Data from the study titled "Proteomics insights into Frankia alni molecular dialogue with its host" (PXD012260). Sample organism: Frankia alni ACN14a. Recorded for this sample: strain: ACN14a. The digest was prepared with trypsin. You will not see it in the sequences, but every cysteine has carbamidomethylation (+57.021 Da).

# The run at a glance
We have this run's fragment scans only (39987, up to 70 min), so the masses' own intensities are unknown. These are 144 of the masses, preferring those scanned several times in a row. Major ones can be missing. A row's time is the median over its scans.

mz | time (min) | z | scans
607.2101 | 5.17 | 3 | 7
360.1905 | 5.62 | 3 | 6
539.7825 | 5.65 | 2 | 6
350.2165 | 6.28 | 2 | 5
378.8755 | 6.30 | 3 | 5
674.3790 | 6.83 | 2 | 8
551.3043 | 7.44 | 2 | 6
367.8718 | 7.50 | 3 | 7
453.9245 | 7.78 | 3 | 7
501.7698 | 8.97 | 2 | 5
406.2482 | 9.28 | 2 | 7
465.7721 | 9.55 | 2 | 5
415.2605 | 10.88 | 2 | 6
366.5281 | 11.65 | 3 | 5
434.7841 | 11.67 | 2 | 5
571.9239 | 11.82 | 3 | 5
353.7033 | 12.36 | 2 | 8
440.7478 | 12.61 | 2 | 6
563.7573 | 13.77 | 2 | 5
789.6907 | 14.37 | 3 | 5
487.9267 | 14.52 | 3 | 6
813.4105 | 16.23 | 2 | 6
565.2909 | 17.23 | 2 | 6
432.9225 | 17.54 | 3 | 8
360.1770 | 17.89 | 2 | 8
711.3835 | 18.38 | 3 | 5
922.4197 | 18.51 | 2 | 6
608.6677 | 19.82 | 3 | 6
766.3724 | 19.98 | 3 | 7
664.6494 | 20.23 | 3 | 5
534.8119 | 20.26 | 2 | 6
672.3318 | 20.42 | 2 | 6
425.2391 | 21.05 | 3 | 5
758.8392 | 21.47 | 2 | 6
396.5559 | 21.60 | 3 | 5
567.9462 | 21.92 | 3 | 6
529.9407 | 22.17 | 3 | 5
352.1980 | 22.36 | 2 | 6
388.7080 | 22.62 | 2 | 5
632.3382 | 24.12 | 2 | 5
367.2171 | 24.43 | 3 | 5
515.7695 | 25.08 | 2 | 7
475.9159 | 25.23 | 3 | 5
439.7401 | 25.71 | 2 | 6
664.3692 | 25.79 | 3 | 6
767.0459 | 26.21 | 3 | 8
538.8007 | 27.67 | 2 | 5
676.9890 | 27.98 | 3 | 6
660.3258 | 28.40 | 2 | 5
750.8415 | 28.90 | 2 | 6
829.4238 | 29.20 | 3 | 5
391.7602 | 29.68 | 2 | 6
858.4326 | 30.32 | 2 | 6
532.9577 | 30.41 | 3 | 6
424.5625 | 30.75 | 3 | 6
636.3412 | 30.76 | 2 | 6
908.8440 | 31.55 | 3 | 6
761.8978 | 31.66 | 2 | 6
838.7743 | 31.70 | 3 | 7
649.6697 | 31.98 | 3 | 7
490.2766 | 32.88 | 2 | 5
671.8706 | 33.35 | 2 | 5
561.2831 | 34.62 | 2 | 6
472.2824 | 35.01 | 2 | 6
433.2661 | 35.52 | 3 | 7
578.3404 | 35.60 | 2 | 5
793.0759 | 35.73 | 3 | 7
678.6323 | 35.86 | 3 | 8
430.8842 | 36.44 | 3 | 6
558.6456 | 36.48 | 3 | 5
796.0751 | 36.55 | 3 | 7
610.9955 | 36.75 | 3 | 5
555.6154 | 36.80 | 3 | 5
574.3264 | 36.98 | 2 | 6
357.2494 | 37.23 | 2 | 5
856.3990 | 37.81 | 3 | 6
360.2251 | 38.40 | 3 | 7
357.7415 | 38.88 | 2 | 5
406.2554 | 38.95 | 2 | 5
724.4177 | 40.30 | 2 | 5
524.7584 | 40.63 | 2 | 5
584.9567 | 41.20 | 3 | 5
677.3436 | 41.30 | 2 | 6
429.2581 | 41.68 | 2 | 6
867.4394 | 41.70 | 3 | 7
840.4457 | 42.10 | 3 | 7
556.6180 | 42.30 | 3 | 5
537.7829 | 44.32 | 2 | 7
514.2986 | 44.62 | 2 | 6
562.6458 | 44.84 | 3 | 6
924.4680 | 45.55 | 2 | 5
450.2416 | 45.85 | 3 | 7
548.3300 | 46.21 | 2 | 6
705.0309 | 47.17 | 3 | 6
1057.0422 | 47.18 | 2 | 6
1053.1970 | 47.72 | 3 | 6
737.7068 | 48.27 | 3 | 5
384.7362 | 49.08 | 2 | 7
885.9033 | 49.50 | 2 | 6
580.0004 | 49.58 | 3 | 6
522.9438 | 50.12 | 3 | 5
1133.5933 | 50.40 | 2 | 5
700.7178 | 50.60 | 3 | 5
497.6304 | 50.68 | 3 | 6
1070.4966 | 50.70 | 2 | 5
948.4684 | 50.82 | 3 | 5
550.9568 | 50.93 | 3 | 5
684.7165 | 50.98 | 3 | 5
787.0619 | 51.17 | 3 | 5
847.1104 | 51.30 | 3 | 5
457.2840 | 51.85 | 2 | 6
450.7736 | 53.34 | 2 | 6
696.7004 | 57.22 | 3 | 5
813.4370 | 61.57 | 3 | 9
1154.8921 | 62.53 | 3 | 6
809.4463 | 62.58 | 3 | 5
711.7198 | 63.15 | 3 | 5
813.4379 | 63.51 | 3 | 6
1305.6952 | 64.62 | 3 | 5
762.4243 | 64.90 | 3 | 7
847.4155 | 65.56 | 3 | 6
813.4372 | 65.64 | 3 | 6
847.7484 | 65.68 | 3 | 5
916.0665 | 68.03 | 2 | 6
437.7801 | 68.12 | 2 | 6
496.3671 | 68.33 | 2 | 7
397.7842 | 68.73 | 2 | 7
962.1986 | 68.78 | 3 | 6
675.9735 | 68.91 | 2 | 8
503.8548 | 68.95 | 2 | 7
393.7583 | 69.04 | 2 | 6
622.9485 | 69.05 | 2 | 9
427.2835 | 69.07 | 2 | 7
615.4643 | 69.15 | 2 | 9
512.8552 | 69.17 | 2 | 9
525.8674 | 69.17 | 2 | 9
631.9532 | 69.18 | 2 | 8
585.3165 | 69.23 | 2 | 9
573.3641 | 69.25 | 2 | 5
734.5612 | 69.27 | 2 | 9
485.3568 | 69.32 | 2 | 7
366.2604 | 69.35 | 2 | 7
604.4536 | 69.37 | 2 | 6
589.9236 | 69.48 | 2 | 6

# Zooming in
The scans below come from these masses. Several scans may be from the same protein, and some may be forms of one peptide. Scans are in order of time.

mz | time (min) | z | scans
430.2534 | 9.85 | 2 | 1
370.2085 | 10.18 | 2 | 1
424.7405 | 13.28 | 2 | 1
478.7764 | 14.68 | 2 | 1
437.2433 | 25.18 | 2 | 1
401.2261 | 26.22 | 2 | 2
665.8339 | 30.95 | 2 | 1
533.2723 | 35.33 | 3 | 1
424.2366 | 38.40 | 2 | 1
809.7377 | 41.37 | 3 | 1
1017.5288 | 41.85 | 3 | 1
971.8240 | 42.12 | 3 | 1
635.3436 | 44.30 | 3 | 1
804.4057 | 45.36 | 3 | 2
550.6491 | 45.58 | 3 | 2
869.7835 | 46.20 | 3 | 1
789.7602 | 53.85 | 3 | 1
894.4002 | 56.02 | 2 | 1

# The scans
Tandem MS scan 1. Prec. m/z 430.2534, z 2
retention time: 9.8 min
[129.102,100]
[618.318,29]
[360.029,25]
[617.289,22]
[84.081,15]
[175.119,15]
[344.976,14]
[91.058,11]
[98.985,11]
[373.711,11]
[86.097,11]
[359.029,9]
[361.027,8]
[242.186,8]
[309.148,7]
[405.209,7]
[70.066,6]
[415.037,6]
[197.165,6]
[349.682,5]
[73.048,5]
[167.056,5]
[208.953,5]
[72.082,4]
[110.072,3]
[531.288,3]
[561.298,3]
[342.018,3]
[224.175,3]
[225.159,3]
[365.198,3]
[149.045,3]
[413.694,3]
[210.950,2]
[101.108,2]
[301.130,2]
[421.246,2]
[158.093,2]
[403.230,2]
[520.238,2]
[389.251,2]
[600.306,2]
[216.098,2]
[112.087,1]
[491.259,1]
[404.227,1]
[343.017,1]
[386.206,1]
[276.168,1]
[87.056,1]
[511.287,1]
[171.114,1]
Matched peaks: y1 +R (175.119), y3 +LD (403.230), y4 +Q (531.288), y5 +S (618.318), y6^2+ +K (373.711), b2 +LK (242.186), y1-NH3 (158.093), y3-NH3 (386.206), y5-H2O (600.306), y6-NH3^2+ (365.198), b2-H2O (224.175), b2-NH3 (225.159), precursor-H2O^2+ (421.246), K-NH3 immonium (84.081), L/I immonium (86.097), K immonium (101.108), R-NH3 immonium (112.087)
Peptide matches:
- LKSQLDR - 0.99
Protein: Glutaredoxin-like protein (FRAAL6039, Q0RD11)

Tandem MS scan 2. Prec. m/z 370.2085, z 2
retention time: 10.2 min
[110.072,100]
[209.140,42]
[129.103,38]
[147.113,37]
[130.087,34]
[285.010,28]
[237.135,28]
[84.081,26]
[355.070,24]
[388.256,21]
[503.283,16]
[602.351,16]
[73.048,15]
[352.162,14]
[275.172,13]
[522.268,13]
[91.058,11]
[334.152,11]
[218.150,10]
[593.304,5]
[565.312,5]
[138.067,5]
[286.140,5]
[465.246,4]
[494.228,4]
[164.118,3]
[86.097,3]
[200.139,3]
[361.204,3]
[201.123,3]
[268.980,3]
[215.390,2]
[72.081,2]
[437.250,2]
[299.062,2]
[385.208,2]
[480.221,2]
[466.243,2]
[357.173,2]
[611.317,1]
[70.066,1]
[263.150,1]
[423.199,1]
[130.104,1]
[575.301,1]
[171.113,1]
Matched peaks: y1 +K (147.113), y2 +A (218.150), y3 +G (275.172), y4 +L (388.256), y5 +D (503.283), y6 +V (602.351), b2 +HV (237.135), b3 +D (352.162), b4 +L (465.246), b5 +G (522.268), b6 +A (593.304), y1-H2O (129.103), y1-NH3 (130.087), y2-H2O (200.139), y2-NH3 (201.123), b3-H2O (334.152), a2 (209.140), a4 (437.250), a6 (565.312), precursor-H2O^2+ (361.204), int(LG) (171.113), int(DLG) (286.140), int(VDLG) (385.208), V immonium (72.081), K-NH3 immonium (84.081), L/I immonium (86.097), H immonium (110.072)
Peptide matches:
- HVDLGAK - 0.99
Protein: Aminomethyltransferase (gcvT, Q0RFF6)

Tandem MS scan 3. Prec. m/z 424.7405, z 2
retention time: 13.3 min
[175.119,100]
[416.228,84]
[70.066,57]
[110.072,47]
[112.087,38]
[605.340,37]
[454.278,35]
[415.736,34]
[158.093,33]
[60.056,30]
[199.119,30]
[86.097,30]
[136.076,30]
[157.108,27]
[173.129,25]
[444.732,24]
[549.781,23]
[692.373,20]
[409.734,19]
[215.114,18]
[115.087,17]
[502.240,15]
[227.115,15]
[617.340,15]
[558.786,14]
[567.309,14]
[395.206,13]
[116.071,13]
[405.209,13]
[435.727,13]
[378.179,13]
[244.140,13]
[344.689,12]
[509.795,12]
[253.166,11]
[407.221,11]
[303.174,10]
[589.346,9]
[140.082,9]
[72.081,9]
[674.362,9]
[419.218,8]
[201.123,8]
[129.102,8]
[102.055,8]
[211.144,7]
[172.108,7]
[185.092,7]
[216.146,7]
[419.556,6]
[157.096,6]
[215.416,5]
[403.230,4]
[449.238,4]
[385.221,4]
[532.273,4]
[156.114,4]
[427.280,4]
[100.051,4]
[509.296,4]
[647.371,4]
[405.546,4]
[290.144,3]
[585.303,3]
Matched peaks: y1 +R (175.119), y3 +YG (395.206), y5 +PL (605.340), y5^2+ (303.174), y6 +S (692.373), b2 +RS (244.140), b4 +PL (454.278), b5 +Y (617.340), b6 +G (674.362), y1-H2O (157.108), y1-NH3 (158.093), y2-NH3 (215.114), y3-NH3 (378.179), b2-NH3 (227.115), a2 (216.146), a5 (589.346), precursor-H2O^2+ (415.736), precursor-NH3^2+ (416.228), int(SP-CO) (157.096), int(SP) (185.092), int(PL) (211.144), P immonium (70.066), L/I immonium (86.097), R-NH3 immonium (112.087), Y immonium (136.076)
Peptide matches:
- RSPLYGR - 0.99
Protein: Aminomethyltransferase (gcvT, Q0RFF6)

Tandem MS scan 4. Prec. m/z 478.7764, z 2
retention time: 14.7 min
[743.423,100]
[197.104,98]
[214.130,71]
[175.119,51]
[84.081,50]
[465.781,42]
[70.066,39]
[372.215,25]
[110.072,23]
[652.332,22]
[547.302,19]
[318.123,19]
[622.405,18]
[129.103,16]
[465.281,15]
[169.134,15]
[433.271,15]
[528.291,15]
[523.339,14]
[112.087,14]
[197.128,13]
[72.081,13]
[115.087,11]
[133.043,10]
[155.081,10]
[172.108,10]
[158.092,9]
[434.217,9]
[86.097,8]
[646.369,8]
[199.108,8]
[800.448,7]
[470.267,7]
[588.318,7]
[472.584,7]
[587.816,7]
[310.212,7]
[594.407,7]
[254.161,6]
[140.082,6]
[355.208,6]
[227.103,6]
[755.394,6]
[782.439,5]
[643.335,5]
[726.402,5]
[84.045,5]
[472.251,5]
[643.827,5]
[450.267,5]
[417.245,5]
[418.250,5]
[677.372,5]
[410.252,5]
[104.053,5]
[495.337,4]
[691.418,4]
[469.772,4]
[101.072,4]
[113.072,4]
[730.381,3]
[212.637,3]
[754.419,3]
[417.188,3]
Matched peaks: y1 +R (175.119), y3 +VC (434.217), y4 +I (547.302), y5 +V (646.369), y6 +P (743.423), y6^2+ (372.215), y7^2+ +R (450.267), b2 +GR (214.130), b4 +PV (410.252), b5 +I (523.339), b6 +V (622.405), b7 +C (782.439), y1-NH3 (158.092), y2-NH3 (318.123), y3-NH3 (417.188), y6-NH3 (726.402), b2-NH3 (197.104), a5 (495.337), a6 (594.407), precursor-H2O^2+ (469.772), precursor-NH3^2+ (470.267), int(PV-CO) (169.134), int(PV) (197.128), int(RP) (254.161), int(PVI) (310.212), P immonium (70.066), V immonium (72.081), L/I immonium (86.097), R-NH3 immonium (112.087), C(cam) immonium (133.043)
Peptide matches:
- GRPVIVCR - 0.99
Protein: Aminomethyltransferase (gcvT, Q0RFF6)

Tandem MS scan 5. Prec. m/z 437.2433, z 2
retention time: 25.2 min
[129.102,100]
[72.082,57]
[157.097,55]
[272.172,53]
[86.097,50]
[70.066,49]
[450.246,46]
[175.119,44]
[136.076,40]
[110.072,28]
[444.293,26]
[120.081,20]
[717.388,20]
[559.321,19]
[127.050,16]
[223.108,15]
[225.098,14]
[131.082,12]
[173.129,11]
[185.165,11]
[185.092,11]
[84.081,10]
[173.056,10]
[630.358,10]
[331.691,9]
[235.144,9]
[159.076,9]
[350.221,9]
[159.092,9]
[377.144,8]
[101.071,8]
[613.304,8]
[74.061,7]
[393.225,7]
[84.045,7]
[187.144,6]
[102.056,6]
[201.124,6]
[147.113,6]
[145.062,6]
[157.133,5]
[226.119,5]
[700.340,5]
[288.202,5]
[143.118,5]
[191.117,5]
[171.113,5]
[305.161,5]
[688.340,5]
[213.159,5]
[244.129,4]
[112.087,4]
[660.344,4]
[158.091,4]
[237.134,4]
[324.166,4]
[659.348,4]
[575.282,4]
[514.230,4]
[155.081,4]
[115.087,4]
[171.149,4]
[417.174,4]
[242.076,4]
Matched peaks: y1 +R (175.119), y2 +I (288.202), y4 +GV (444.293), y5 +D (559.321), y6 +A (630.358), y7 +S (717.388), b2 +GV (157.097), b3 +S (244.129), y1-NH3 (158.091), b3-H2O (226.119), a2 (129.102), int(SA-CO) (131.082), int(DG-CO) (145.062), int(SA) (159.076), int(DG) (173.056), int(VI-CO) (185.165), int(VI) (213.159), V immonium (72.082), L/I immonium (86.097), R-NH3 immonium (112.087)
Peptide matches:
- GVSADGVIR - 0.99
Protein: Segregation and condensation protein B (FRAAL2250, Q0RNI9)

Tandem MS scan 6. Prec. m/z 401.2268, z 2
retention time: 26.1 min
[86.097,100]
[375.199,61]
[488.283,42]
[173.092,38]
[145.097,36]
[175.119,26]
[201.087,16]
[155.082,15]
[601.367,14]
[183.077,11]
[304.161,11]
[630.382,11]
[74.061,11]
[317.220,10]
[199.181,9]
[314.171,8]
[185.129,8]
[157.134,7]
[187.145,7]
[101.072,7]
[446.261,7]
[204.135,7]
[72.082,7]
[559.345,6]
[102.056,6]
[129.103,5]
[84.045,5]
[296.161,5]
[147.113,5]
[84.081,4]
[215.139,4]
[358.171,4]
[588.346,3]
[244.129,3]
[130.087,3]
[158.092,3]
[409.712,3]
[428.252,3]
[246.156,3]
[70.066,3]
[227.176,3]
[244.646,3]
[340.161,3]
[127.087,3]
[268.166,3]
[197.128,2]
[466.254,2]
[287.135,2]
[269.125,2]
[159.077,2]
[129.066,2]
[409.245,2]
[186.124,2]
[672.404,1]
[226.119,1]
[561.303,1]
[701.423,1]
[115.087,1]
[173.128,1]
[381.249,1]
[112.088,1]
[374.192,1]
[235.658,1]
Matched peaks: y1 +R (175.119), y2 +E (304.161), y3 +A (375.199), y4 +L (488.283), y4^2+ (244.646), y5 +L (601.367), y6 +A (672.404), b2 +EA (201.087), b3 +L (314.171), y1-NH3 (158.092), y2-NH3 (287.135), y3-NH3 (358.171), b2-H2O (183.077), b3-H2O (296.161), b4-H2O (409.245), a1 (102.056), a2 (173.092), int(AL-CO) (157.134), int(AL) (185.129), int(LL-CO) (199.181), int(LL) (227.176), E-H2O immonium (84.045), L/I immonium (86.097), R-NH3 immonium (112.088)
Peptide matches:
- EALLAER - 0.95
Protein: Aminomethyltransferase (gcvT, Q0RFF6)
Probably mixed in: TAAIELGK, 2+, precursor 401.74. Ions: y1 (147.113), y2 (204.135), b3 (244.129), y3 (317.220), y4 (446.261), y5 (559.345), y6 (630.382), y7 (701.423)

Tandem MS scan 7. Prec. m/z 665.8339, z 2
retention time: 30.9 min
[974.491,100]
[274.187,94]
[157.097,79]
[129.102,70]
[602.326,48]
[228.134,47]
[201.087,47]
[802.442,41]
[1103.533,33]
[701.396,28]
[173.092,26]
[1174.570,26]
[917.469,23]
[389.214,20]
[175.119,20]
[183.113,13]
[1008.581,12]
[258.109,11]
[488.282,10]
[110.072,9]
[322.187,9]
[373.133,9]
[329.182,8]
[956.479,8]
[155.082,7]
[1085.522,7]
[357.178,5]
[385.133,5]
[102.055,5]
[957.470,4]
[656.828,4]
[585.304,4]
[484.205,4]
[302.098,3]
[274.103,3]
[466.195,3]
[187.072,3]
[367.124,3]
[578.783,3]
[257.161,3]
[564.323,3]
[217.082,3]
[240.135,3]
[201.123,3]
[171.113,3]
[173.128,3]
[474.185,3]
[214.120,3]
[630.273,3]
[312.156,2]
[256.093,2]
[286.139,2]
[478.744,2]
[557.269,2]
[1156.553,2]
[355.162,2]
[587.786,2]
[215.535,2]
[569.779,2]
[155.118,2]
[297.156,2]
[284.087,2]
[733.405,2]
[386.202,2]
Matched peaks: y1 +R (175.119), y2 +V (274.187), y3 +D (389.214), y4 +V (488.282), y5 +N (602.326), y6 +V (701.396), y7 +T (802.442), y8 +D (917.469), y9 +G (974.491), y10 +E (1103.533), y11 +A (1174.570), y11^2+ (587.786), b2 +GV (157.097), b3 +A (228.134), b4 +E (357.178), b7 +GDT (630.273), b12 (1156.553), y2-NH3 (257.161), y5-NH3 (585.304), y9-H2O (956.479), y9-NH3 (957.470), y9-H2O^2+ (478.744), y10-H2O (1085.522), y11-H2O^2+ (578.783), a2 (129.102), a4 (329.182), precursor-H2O^2+ (656.828), int(VA) (171.113), int(AE-CO) (173.092), int(TV-CO) (173.128), int(TV-H2O) (183.113), int(EG) (187.072), int(AE) (201.087), int(TV) (201.123), int(VN) (214.120), int(DT) (217.082), int(GDT-H2O) (256.093), int(AEG) (258.109), int(GDT) (274.103), int(EGD-H2O) (284.087), int(EGD) (302.098), int(AEGD) (373.133), E immonium (102.055)
Peptide matches:
- GVAEGDTVNVDVR - 0.99
Protein: Aminomethyltransferase (gcvT, Q0RFF6)

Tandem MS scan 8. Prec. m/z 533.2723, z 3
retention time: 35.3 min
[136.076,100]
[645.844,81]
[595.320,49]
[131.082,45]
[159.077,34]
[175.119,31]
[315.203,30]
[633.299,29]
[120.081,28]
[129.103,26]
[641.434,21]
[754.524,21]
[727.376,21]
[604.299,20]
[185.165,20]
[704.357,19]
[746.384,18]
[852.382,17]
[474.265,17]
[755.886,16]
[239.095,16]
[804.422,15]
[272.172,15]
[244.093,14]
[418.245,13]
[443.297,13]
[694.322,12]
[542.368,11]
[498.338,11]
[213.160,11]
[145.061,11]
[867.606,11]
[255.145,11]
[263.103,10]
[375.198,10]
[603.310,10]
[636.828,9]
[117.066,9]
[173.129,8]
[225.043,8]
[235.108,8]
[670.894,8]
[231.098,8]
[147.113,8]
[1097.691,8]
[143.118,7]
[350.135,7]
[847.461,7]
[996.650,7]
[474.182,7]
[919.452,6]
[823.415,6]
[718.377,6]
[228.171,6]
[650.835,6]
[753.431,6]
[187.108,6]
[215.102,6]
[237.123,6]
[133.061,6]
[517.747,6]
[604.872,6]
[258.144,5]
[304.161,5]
Matched peaks: y1 +R (175.119), y2 +P (272.172), y4 +LL (498.338), y7 +GYE (847.461), y10^2+ +GER (595.320), y11^2+ +T (645.844), y12^2+ +Y (727.376), y13^2+ +G (755.886), b2 +SG (145.061), y2-NH3 (255.145), y12-H2O^2+ (718.377), a2 (117.066), int(GYE) (350.135), Y immonium (136.076)
Peptide matches:
- SGYTGERGYELLPR - 0.99
Protein: Aminomethyltransferase (gcvT, Q0RFF6)
Probably mixed in: SAVDQTEIIVVKPAK, 3+, precursor 533.31. Ions: y1 (147.113), b2 (159.077), b3 (258.144), y3 (315.203), y4 (443.297), y5 (542.368), y6 (641.434), y7 (754.524), y8 (867.606), y9 (996.650), y10 (1097.691)

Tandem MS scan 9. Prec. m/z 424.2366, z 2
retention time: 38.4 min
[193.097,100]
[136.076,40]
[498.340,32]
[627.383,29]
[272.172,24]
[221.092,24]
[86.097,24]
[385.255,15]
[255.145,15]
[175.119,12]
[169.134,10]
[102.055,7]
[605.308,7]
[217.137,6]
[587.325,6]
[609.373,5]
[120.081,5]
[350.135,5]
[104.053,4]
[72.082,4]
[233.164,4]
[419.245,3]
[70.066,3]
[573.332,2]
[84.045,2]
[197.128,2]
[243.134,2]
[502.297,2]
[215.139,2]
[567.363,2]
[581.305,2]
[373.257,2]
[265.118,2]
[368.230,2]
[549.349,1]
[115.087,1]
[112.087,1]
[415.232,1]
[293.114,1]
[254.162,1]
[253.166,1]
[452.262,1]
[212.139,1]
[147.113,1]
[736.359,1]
Against scan 8, the neutral mass is about 750.34 Da lighter. Shared peaks include scan 8's y1, y2 and y4.
Matched peaks: y1 +R (175.119), y2 +P (272.172), y3 +L (385.255), y4 +L (498.340), y5 +E (627.383), b2 +GY (221.092), b3 +E (350.135), y2-H2O (254.162), y2-NH3 (255.145), y3-NH3 (368.230), y5-H2O (609.373), a2 (193.097), precursor-H2O^2+ (415.232), int(EL-CO) (215.139), int(EL) (243.134), int(YE-CO) (265.118), int(YE) (293.114), P immonium (70.066), E-H2O immonium (84.045), L/I immonium (86.097), E immonium (102.055), R-NH3 immonium (112.087), Y immonium (136.076)
Peptide matches:
- GYELLPR - 0.99
Protein: Aminomethyltransferase (gcvT, Q0RFF6)

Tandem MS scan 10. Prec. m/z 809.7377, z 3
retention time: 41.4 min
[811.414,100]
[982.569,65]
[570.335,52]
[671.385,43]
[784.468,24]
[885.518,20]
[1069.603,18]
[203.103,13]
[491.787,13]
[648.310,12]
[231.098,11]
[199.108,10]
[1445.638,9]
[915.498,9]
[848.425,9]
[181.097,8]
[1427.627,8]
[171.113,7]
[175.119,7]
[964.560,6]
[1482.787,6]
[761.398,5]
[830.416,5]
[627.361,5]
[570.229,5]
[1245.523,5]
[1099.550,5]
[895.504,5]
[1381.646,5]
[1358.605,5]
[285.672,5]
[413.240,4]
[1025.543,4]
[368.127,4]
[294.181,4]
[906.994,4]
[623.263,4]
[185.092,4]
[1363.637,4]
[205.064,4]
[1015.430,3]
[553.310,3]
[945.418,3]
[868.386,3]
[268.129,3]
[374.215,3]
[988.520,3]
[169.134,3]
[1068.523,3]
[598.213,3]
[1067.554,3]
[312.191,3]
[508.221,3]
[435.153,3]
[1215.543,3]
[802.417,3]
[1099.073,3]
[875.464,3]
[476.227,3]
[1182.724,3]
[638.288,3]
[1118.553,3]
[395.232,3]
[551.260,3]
Matched peaks: y1 +R (175.119), y3 +QA (374.215), y5 +PV (570.335), y5^2+ (285.672), y6 +T (671.385), y7 +I (784.468), y8 +T (885.518), y9 +P (982.569), y9^2+ (491.787), y10 +S (1069.603), y14 (1482.787), y17^2+ +PLH (915.498), y19^2+ +GY (1025.543), b2 +TE (231.098), b4 +M(+15.99)G (435.153), b5 +Y (598.213), b8 +PLH (945.418), b11 +GQD (1245.523), b11^2+ (623.263), b12 +L (1358.605), b13 +S (1445.638), y5-NH3 (553.310), y9-H2O (964.560), y17-NH3^2+ (906.994), y18-NH3^2+ (988.520), b13-CH4SO (1381.646), b13-H2O (1427.627), a2 (203.103), int(PT-CO) (171.113), int(PT-H2O) (181.097), int(SP) (185.092), int(PT) (199.108), int(M(+15.99)G) (205.064), int(PTI-H2O) (294.181), int(PTI) (312.191), int(M(+15.99)GY) (368.127), int(PTIT) (413.240), int(PLHGQD) (648.310)
Peptide matches:
- TEM(+15.99)GYPLHGQDLSPTITPVQAR - 0.99
Protein: Aminomethyltransferase (gcvT, Q0RFF6)

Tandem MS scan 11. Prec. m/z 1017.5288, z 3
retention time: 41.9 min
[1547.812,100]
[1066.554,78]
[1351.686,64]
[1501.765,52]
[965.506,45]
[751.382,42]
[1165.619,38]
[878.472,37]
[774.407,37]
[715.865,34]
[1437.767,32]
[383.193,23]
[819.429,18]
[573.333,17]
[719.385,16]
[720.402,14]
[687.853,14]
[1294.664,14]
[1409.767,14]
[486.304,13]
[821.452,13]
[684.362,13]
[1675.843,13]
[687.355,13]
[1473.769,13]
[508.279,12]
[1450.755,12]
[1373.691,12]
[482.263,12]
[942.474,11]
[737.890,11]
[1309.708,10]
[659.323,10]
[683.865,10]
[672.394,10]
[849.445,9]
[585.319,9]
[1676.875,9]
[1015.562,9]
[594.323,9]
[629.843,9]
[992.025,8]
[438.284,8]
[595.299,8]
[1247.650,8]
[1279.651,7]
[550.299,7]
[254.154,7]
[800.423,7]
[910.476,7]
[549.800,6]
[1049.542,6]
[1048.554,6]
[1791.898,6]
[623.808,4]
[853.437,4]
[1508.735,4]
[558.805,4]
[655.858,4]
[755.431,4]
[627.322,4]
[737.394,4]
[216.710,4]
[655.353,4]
Matched peaks: y4 (486.304), y5 +S (573.333), y6 +F (720.402), y7 +T (821.452), y8 +G (878.472), y9 +S (965.506), y10 +T (1066.554), y11 +V (1165.619), y12 +E (1294.664), y13 +G (1351.686), y14 +V (1450.755), y15 +P (1547.812), y15^2+ (774.407), b4 (438.284), b6 +PH (672.394), b7 +M(+15.99) (819.429), b9 +PV (1015.562), b9^2+ (508.279), b10^2+ +T (558.805), b11^2+ +A (594.323), b12^2+ +A (629.843), b13 +D (1373.691), b13^2+ (687.355), b14^2+ +G (715.865), b15 +A (1501.765), b15^2+ (751.382), b17^2+ +PV (849.445), b19^2+ +GE (942.474), y10-H2O (1048.554), b7-CH4SO (755.431), b10-H2O^2+ (549.800), b11-H2O^2+ (585.319), b13-CH4SO (1309.708), b15-CH4SO (1437.767), a15 (1473.769), int(PVGE) (383.193), int(PVGEV) (482.263), b10-H2O^2+ M+1 (550.299), b13^2+ M+1 (687.853)
Peptide matches:
- AIPRPHM(+15.99)PVTAADGAPVGEVTSGTFSPTLR selected as M+2 - 0.99
Protein: Aminomethyltransferase (gcvT, Q0RFF6)

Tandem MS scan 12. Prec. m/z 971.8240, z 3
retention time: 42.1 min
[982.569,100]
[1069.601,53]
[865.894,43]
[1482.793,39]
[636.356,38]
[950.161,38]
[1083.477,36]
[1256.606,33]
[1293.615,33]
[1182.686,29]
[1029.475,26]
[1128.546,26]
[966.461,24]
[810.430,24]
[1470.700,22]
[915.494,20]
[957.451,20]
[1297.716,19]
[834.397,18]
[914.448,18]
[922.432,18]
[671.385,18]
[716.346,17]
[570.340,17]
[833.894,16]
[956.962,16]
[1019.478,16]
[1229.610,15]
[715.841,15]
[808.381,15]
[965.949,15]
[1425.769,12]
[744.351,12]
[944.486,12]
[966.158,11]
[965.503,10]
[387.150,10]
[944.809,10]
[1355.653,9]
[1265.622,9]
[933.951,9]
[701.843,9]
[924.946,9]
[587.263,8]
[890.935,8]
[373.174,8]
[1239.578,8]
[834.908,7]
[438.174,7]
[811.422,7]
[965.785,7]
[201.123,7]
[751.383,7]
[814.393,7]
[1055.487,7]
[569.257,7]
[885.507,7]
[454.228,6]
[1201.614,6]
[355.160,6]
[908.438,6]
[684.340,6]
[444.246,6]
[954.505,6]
Matched peaks: y5 (570.340), y6 +T (671.385), y8 +TI (885.507), y9 +P (982.569), y10 +S (1069.601), y11 +L (1182.686), y12 +D (1297.716), y13 +Q (1425.769), y14 +G (1482.793), y15^2+ +H (810.430), y17^2+ +PL (915.494), b9 (1083.477), b11 +PL (1293.615), b12^2+ +H (715.841), b13^2+ +G (744.351), b14^2+ +Q (808.381), b15^2+ +D (865.894), b16^2+ +L (922.432), b17^2+ +S (965.949), b9-CH4SO (1019.478), b11-CH4SO (1229.610), a9 (1055.487), a11 (1265.622), precursor-CH4SO^3+ (950.161), int(LS) (201.123), int(HGQD) (438.174), b12^2+ M+1 (716.346)
Peptide matches:
- DTLRTEM(+15.99)GYPLHGQDLSPTITPVQAR selected as M+1 - 0.90
Protein: Aminomethyltransferase (gcvT, Q0RFF6)

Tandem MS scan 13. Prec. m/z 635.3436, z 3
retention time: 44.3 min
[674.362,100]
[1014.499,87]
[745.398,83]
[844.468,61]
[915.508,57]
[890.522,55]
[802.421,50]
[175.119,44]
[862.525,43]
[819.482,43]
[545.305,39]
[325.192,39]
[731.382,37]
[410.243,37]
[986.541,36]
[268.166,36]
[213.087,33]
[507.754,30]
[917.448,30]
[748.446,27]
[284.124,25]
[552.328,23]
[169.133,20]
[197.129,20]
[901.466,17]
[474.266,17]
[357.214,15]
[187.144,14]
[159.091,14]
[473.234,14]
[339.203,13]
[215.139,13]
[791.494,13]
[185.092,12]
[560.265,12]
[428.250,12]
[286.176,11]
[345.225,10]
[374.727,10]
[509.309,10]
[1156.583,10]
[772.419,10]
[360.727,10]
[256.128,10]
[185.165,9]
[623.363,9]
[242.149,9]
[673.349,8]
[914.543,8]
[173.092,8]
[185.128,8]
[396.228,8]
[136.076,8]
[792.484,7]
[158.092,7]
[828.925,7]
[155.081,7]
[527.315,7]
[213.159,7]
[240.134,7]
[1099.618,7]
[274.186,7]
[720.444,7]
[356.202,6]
Matched peaks: y1 +R (175.119), y2 +V (274.186), y3 +A (345.225), y4 +E (474.266), y5 +A (545.305), y6 +W (731.382), y7 +A (802.421), y8 +D (917.448), y9 +P (1014.499), y9^2+ (507.754), y11 +AA (1156.583), b4 (356.202), b6 +PV (552.328), b7^2+ +P (325.192), b8 +V (748.446), b8^2+ (374.727), b9 +A (819.482), b9^2+ (410.243), b10 +A (890.522), y1-NH3 (158.092), a9 (791.494), a10 (862.525), int(PV-CO) (169.133), int(PD-CO) (185.092), int(PV) (197.129), int(PD) (213.087), int(AAP) (240.134), int(VAA) (242.149), int(PVA) (268.166), int(APD) (284.124), int(PVAA) (339.203), W immonium (159.091)
Peptide matches:
- GAARPVPVAAPDAWAEAVR - 0.99
Protein: SseB protein N-terminal domain-containing protein (FRAAL5217, Q0RF97)

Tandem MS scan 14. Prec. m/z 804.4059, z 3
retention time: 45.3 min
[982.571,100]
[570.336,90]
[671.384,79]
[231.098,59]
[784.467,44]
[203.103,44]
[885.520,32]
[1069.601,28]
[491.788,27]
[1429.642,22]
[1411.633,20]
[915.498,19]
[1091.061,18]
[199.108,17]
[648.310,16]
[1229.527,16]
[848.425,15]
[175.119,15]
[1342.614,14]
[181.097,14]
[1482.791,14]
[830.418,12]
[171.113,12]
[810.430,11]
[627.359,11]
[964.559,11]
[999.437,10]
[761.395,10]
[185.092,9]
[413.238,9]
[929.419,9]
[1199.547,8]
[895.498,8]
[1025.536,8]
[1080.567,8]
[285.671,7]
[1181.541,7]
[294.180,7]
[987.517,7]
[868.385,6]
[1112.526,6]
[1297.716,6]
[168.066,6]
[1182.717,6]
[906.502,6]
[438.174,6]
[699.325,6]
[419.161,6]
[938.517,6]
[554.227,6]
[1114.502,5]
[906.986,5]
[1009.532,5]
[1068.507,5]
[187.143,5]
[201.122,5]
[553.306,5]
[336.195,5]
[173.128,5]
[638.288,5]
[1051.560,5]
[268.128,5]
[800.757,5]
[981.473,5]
Compared with scan 10, the neutral mass is about 16.00 Da lighter. The peaks in common include scan 10's y7, y8, y9, y9^2+, y10, y14, y17^2+ and y19^2+. Shifted by that mass: scan 10's b4 to 419.161, b8 to 929.419, b11 to 1229.527, b12 to 1342.614, b13 to 1429.642.
Matched peaks: y1 +R (175.119), y5 (570.336), y5^2+ (285.671), y6 +T (671.384), y6^2+ (336.195), y7 +I (784.467), y8 +T (885.520), y9 +P (982.571), y9^2+ (491.788), y10 +S (1069.601), y12 +DL (1297.716), y14 +GQ (1482.791), y15^2+ +H (810.430), y17^2+ +PL (915.498), y19^2+ +GY (1025.536), y20^2+ +M (1091.061), b2 +TE (231.098), b4 +MG (419.161), b8 (929.419), b10 +GQ (1114.502), b11 +D (1229.527), b12 +L (1342.614), b13 +S (1429.642), y5-NH3 (553.306), y9-H2O (964.559), y17-NH3^2+ (906.986), b13-H2O (1411.633), a2 (203.103), int(PT-CO) (171.113), int(LS-CO) (173.128), int(PT-H2O) (181.097), int(SP) (185.092), int(PT) (199.108), int(LS) (201.122), int(PTIT) (413.238), int(HGQD) (438.174), int(PLHGQD) (648.310)
Peptide matches:
- TEMGYPLHGQDLSPTITPVQAR - 0.99
Protein: Aminomethyltransferase (gcvT, Q0RFF6)

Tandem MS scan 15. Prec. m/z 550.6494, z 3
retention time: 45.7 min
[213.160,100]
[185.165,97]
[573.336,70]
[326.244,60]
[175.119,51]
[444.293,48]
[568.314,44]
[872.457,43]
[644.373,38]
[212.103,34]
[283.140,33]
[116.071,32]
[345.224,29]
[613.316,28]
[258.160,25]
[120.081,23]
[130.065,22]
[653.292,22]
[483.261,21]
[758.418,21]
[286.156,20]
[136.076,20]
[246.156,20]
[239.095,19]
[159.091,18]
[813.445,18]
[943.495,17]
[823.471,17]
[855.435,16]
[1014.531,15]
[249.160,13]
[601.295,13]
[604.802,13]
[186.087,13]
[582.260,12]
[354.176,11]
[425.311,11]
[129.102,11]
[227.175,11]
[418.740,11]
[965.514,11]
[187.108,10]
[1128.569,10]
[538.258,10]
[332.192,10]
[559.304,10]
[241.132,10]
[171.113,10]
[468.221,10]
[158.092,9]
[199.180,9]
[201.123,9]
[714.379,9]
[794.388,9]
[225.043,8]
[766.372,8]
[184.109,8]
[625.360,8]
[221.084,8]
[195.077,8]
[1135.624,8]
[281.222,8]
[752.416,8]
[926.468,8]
Matched peaks: y1 +R (175.119), y2 +A (246.156), y3 +V (345.224), y4 +V (444.293), y5 +E (573.336), y6 +A (644.373), y7 +N (758.418), y8 +N (872.457), y9 +A (943.495), y10 +A (1014.531), y11 +N (1128.569), y12^2+ +P (613.316), b2 +VL (213.160), b3 +L (326.244), b4 +V (425.311), y1-NH3 (158.092), y8-NH3 (855.435), y9-NH3 (926.468), y12-NH3^2+ (604.802), a2 (185.165), int(VA) (171.113), int(PN-CO) (184.109), int(NA) (186.087), int(LL-CO) (199.180), int(PN) (212.103), int(LL) (227.175), int(PNA) (283.140), int(PNAA) (354.176), int(PNAAN) (468.221), int(PNAANN) (582.260)
Peptide matches:
- VLLVPNAANNAEVVAR - 0.99
Protein: Aminomethyltransferase (gcvT, Q0RFF6)

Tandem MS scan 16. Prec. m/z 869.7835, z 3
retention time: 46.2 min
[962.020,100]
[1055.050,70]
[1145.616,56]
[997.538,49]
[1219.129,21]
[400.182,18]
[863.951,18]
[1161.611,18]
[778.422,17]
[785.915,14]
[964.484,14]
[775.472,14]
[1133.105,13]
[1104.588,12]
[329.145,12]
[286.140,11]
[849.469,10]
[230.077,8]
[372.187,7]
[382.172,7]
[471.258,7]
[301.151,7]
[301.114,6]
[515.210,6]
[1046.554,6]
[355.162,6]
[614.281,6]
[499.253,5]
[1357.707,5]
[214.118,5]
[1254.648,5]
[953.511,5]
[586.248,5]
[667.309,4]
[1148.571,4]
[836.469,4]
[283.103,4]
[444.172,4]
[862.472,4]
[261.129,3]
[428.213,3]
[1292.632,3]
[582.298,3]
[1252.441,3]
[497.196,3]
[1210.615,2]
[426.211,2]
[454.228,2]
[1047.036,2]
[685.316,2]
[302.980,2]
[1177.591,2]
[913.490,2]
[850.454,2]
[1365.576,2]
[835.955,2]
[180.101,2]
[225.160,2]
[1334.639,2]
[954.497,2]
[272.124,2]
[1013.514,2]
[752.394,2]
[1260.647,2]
Matched peaks: y7 (775.472), y11 (1145.616), y12 +D (1260.647), y13 +P (1357.707), y15^2+ +GR (785.915), y17^2+ +GV (863.951), y18^2+ +V (913.490), y19^2+ +P (962.020), y20^2+ +A (997.538), y21^2+ +D (1055.050), y22^2+ +V (1104.588), y23^2+ +G (1133.105), y24^2+ +G (1161.611), y25^2+ +D (1219.129), y26^2+ +A (1254.648), b3 +VAD (286.140), b5 +GG (400.182), b6 +V (499.253), b7 +D (614.281), b8 +A (685.316), y19-NH3^2+ (953.511), y21-NH3^2+ (1046.554), y25-NH3^2+ (1210.615), b5-H2O (382.172), b8-H2O (667.309), a5 (372.187), a6 (471.258), int(GGV) (214.118), int(DGG) (230.077), int(GVD) (272.124), int(ADGG) (301.114), int(DGGV) (329.145), int(GRPD) (426.211)
Peptide matches:
- VADGGVDAPVGVGRPDPSADTTLTALR - 0.99
Protein: SseB protein N-terminal domain-containing protein (FRAAL5217, Q0RF97)

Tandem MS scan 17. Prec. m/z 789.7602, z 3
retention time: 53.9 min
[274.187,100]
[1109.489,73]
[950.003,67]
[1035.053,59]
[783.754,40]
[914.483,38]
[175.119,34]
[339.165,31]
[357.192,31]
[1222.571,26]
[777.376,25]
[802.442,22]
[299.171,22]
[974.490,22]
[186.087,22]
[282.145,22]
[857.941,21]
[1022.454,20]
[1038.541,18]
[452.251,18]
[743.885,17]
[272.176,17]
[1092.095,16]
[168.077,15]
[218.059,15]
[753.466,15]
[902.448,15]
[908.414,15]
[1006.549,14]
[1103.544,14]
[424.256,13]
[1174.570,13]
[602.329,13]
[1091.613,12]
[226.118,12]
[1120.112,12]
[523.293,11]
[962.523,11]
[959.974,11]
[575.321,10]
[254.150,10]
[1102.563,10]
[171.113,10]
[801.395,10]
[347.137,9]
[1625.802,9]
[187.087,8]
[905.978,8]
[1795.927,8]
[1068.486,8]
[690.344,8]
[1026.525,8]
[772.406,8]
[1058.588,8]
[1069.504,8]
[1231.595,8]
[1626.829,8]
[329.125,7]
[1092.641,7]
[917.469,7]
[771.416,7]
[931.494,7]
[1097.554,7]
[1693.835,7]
Compared with scan 7, this peptide measures about 1036.61 Da heavier. The peaks in common include scan 7's y1, y2, y5, y7, y8, y9 and y11.
Matched peaks: y1 +R (175.119), y2 +V (274.187), y5 +NVD (602.329), y7 +TV (802.442), y8 +D (917.469), y9 +G (974.490), y11 +AE (1174.570), y14^2+ +RGV (743.885), y15^2+ +D (801.395), y16^2+ +L (857.941), y17^2+ +L (914.483), y18^2+ +A (950.003), y19^2+ +L (1006.549), y20^2+ +G (1035.053), y22^2+ +GI (1120.112), b2 +QG (186.087), b3 +I (299.171), b2-H2O (168.077), b3-NH3 (282.145), b4-NH3 (339.165), b5-NH3 (452.251), b6-NH3 (523.293), b19-H2O^2+ (931.494), b21-H2O^2+ (1038.541), precursor-H2O^3+ (783.754), int(GI) (171.113)
Peptide matches:
- QGIGLALLDRGVAEGDTVNVDVR - 0.99
Protein: Aminomethyltransferase (gcvT, Q0RFF6)

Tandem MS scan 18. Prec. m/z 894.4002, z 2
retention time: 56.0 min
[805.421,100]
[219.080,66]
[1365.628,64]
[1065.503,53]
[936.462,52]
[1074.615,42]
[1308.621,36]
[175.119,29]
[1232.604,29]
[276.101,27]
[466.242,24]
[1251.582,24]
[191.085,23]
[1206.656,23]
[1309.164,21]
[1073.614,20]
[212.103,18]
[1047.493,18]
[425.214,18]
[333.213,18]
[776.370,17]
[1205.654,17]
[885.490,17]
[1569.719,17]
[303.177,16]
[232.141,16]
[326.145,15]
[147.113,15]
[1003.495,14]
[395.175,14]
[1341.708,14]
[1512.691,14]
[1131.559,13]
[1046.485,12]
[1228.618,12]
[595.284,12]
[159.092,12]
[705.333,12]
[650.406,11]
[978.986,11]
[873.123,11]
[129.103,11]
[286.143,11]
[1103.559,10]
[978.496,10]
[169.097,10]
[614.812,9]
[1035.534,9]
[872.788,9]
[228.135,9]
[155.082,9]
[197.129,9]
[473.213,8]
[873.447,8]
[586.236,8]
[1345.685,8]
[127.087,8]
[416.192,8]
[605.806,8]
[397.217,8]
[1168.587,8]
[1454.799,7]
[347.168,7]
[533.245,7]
Matched peaks: y1 +R (175.119), y2 +G (232.141), y3 +A (303.177), y4 +Y (466.242), y5 +E (595.284), y7 +PI (805.421), y8 +M (936.462), y9 +E (1065.503), y10 +W (1251.582), y12 +GG (1365.628), y13 +F (1512.691), y14 +G (1569.719), b2 +M(+15.99)A (219.080), b3 +G (276.101), y9-H2O (1047.493), b2-CH4SO (155.082), b3-CH4SO (212.103), b5-CH4SO (416.192), b6-CH4SO (473.213), a2 (191.085), W immonium (159.092)
Peptide matches:
- M(+15.99)AGFGGWEMPIEYAGR - 0.99
Protein: Aminomethyltransferase (gcvT, Q0RFF6)

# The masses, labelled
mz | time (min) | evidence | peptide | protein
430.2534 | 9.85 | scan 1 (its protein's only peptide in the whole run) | LKSQLDR | Glutaredoxin-like protein (Q0RD11) (rests on one peptide)
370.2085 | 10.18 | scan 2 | HVDLGAK | gcvT
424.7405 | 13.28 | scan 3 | RSPLYGR | gcvT
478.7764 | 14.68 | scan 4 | GRPVIVCR | gcvT
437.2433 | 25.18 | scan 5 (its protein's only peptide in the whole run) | GVSADGVIR | Segregation and condensation protein B (Q0RNI9) (rests on one peptide)
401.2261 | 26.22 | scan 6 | EALLAER | gcvT
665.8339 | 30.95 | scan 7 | GVAEGDTVNVDVR | gcvT
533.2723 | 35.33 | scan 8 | SGYTGERGYELLPR | gcvT
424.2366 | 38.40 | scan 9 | GYELLPR | gcvT
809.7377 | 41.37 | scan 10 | TEM(+15.99)GYPLHGQDLSPTITPVQAR | gcvT
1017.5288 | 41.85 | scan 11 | AIPRPHM(+15.99)PVTAADGAPVGEVTSGTFSPTLR selected as M+2 | gcvT
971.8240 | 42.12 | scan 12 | DTLRTEM(+15.99)GYPLHGQDLSPTITPVQAR selected as M+1 | gcvT
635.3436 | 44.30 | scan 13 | GAARPVPVAAPDAWAEAVR | SseB protein N-terminal domain-containing protein (Q0RF97)
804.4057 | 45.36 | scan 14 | TEMGYPLHGQDLSPTITPVQAR | gcvT
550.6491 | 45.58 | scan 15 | VLLVPNAANNAEVVAR | gcvT
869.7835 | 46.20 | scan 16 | VADGGVDAPVGVGRPDPSADTTLTALR | SseB protein N-terminal domain-containing protein (Q0RF97)
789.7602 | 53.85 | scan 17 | QGIGLALLDRGVAEGDTVNVDVR | gcvT
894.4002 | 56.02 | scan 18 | M(+15.99)AGFGGWEMPIEYAGR | gcvT

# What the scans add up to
- Scans 2, 3, 4, 6, 7, 8, 9, 10, 11, 12, 14, 15, 17 and 18: 13 peptides of Aminomethyltransferase (gcvT, Q0RFF6). These scans cover residues 6-35, 112-127, 180-201, 230-255, 271-277 and 294-346 of its 365 residues.
- Scans 13 and 16: 2 peptides of SseB protein N-terminal domain-containing protein (FRAAL5217, Q0RF97). These scans cover residues 139-157 and 215-241 of its 390 residues.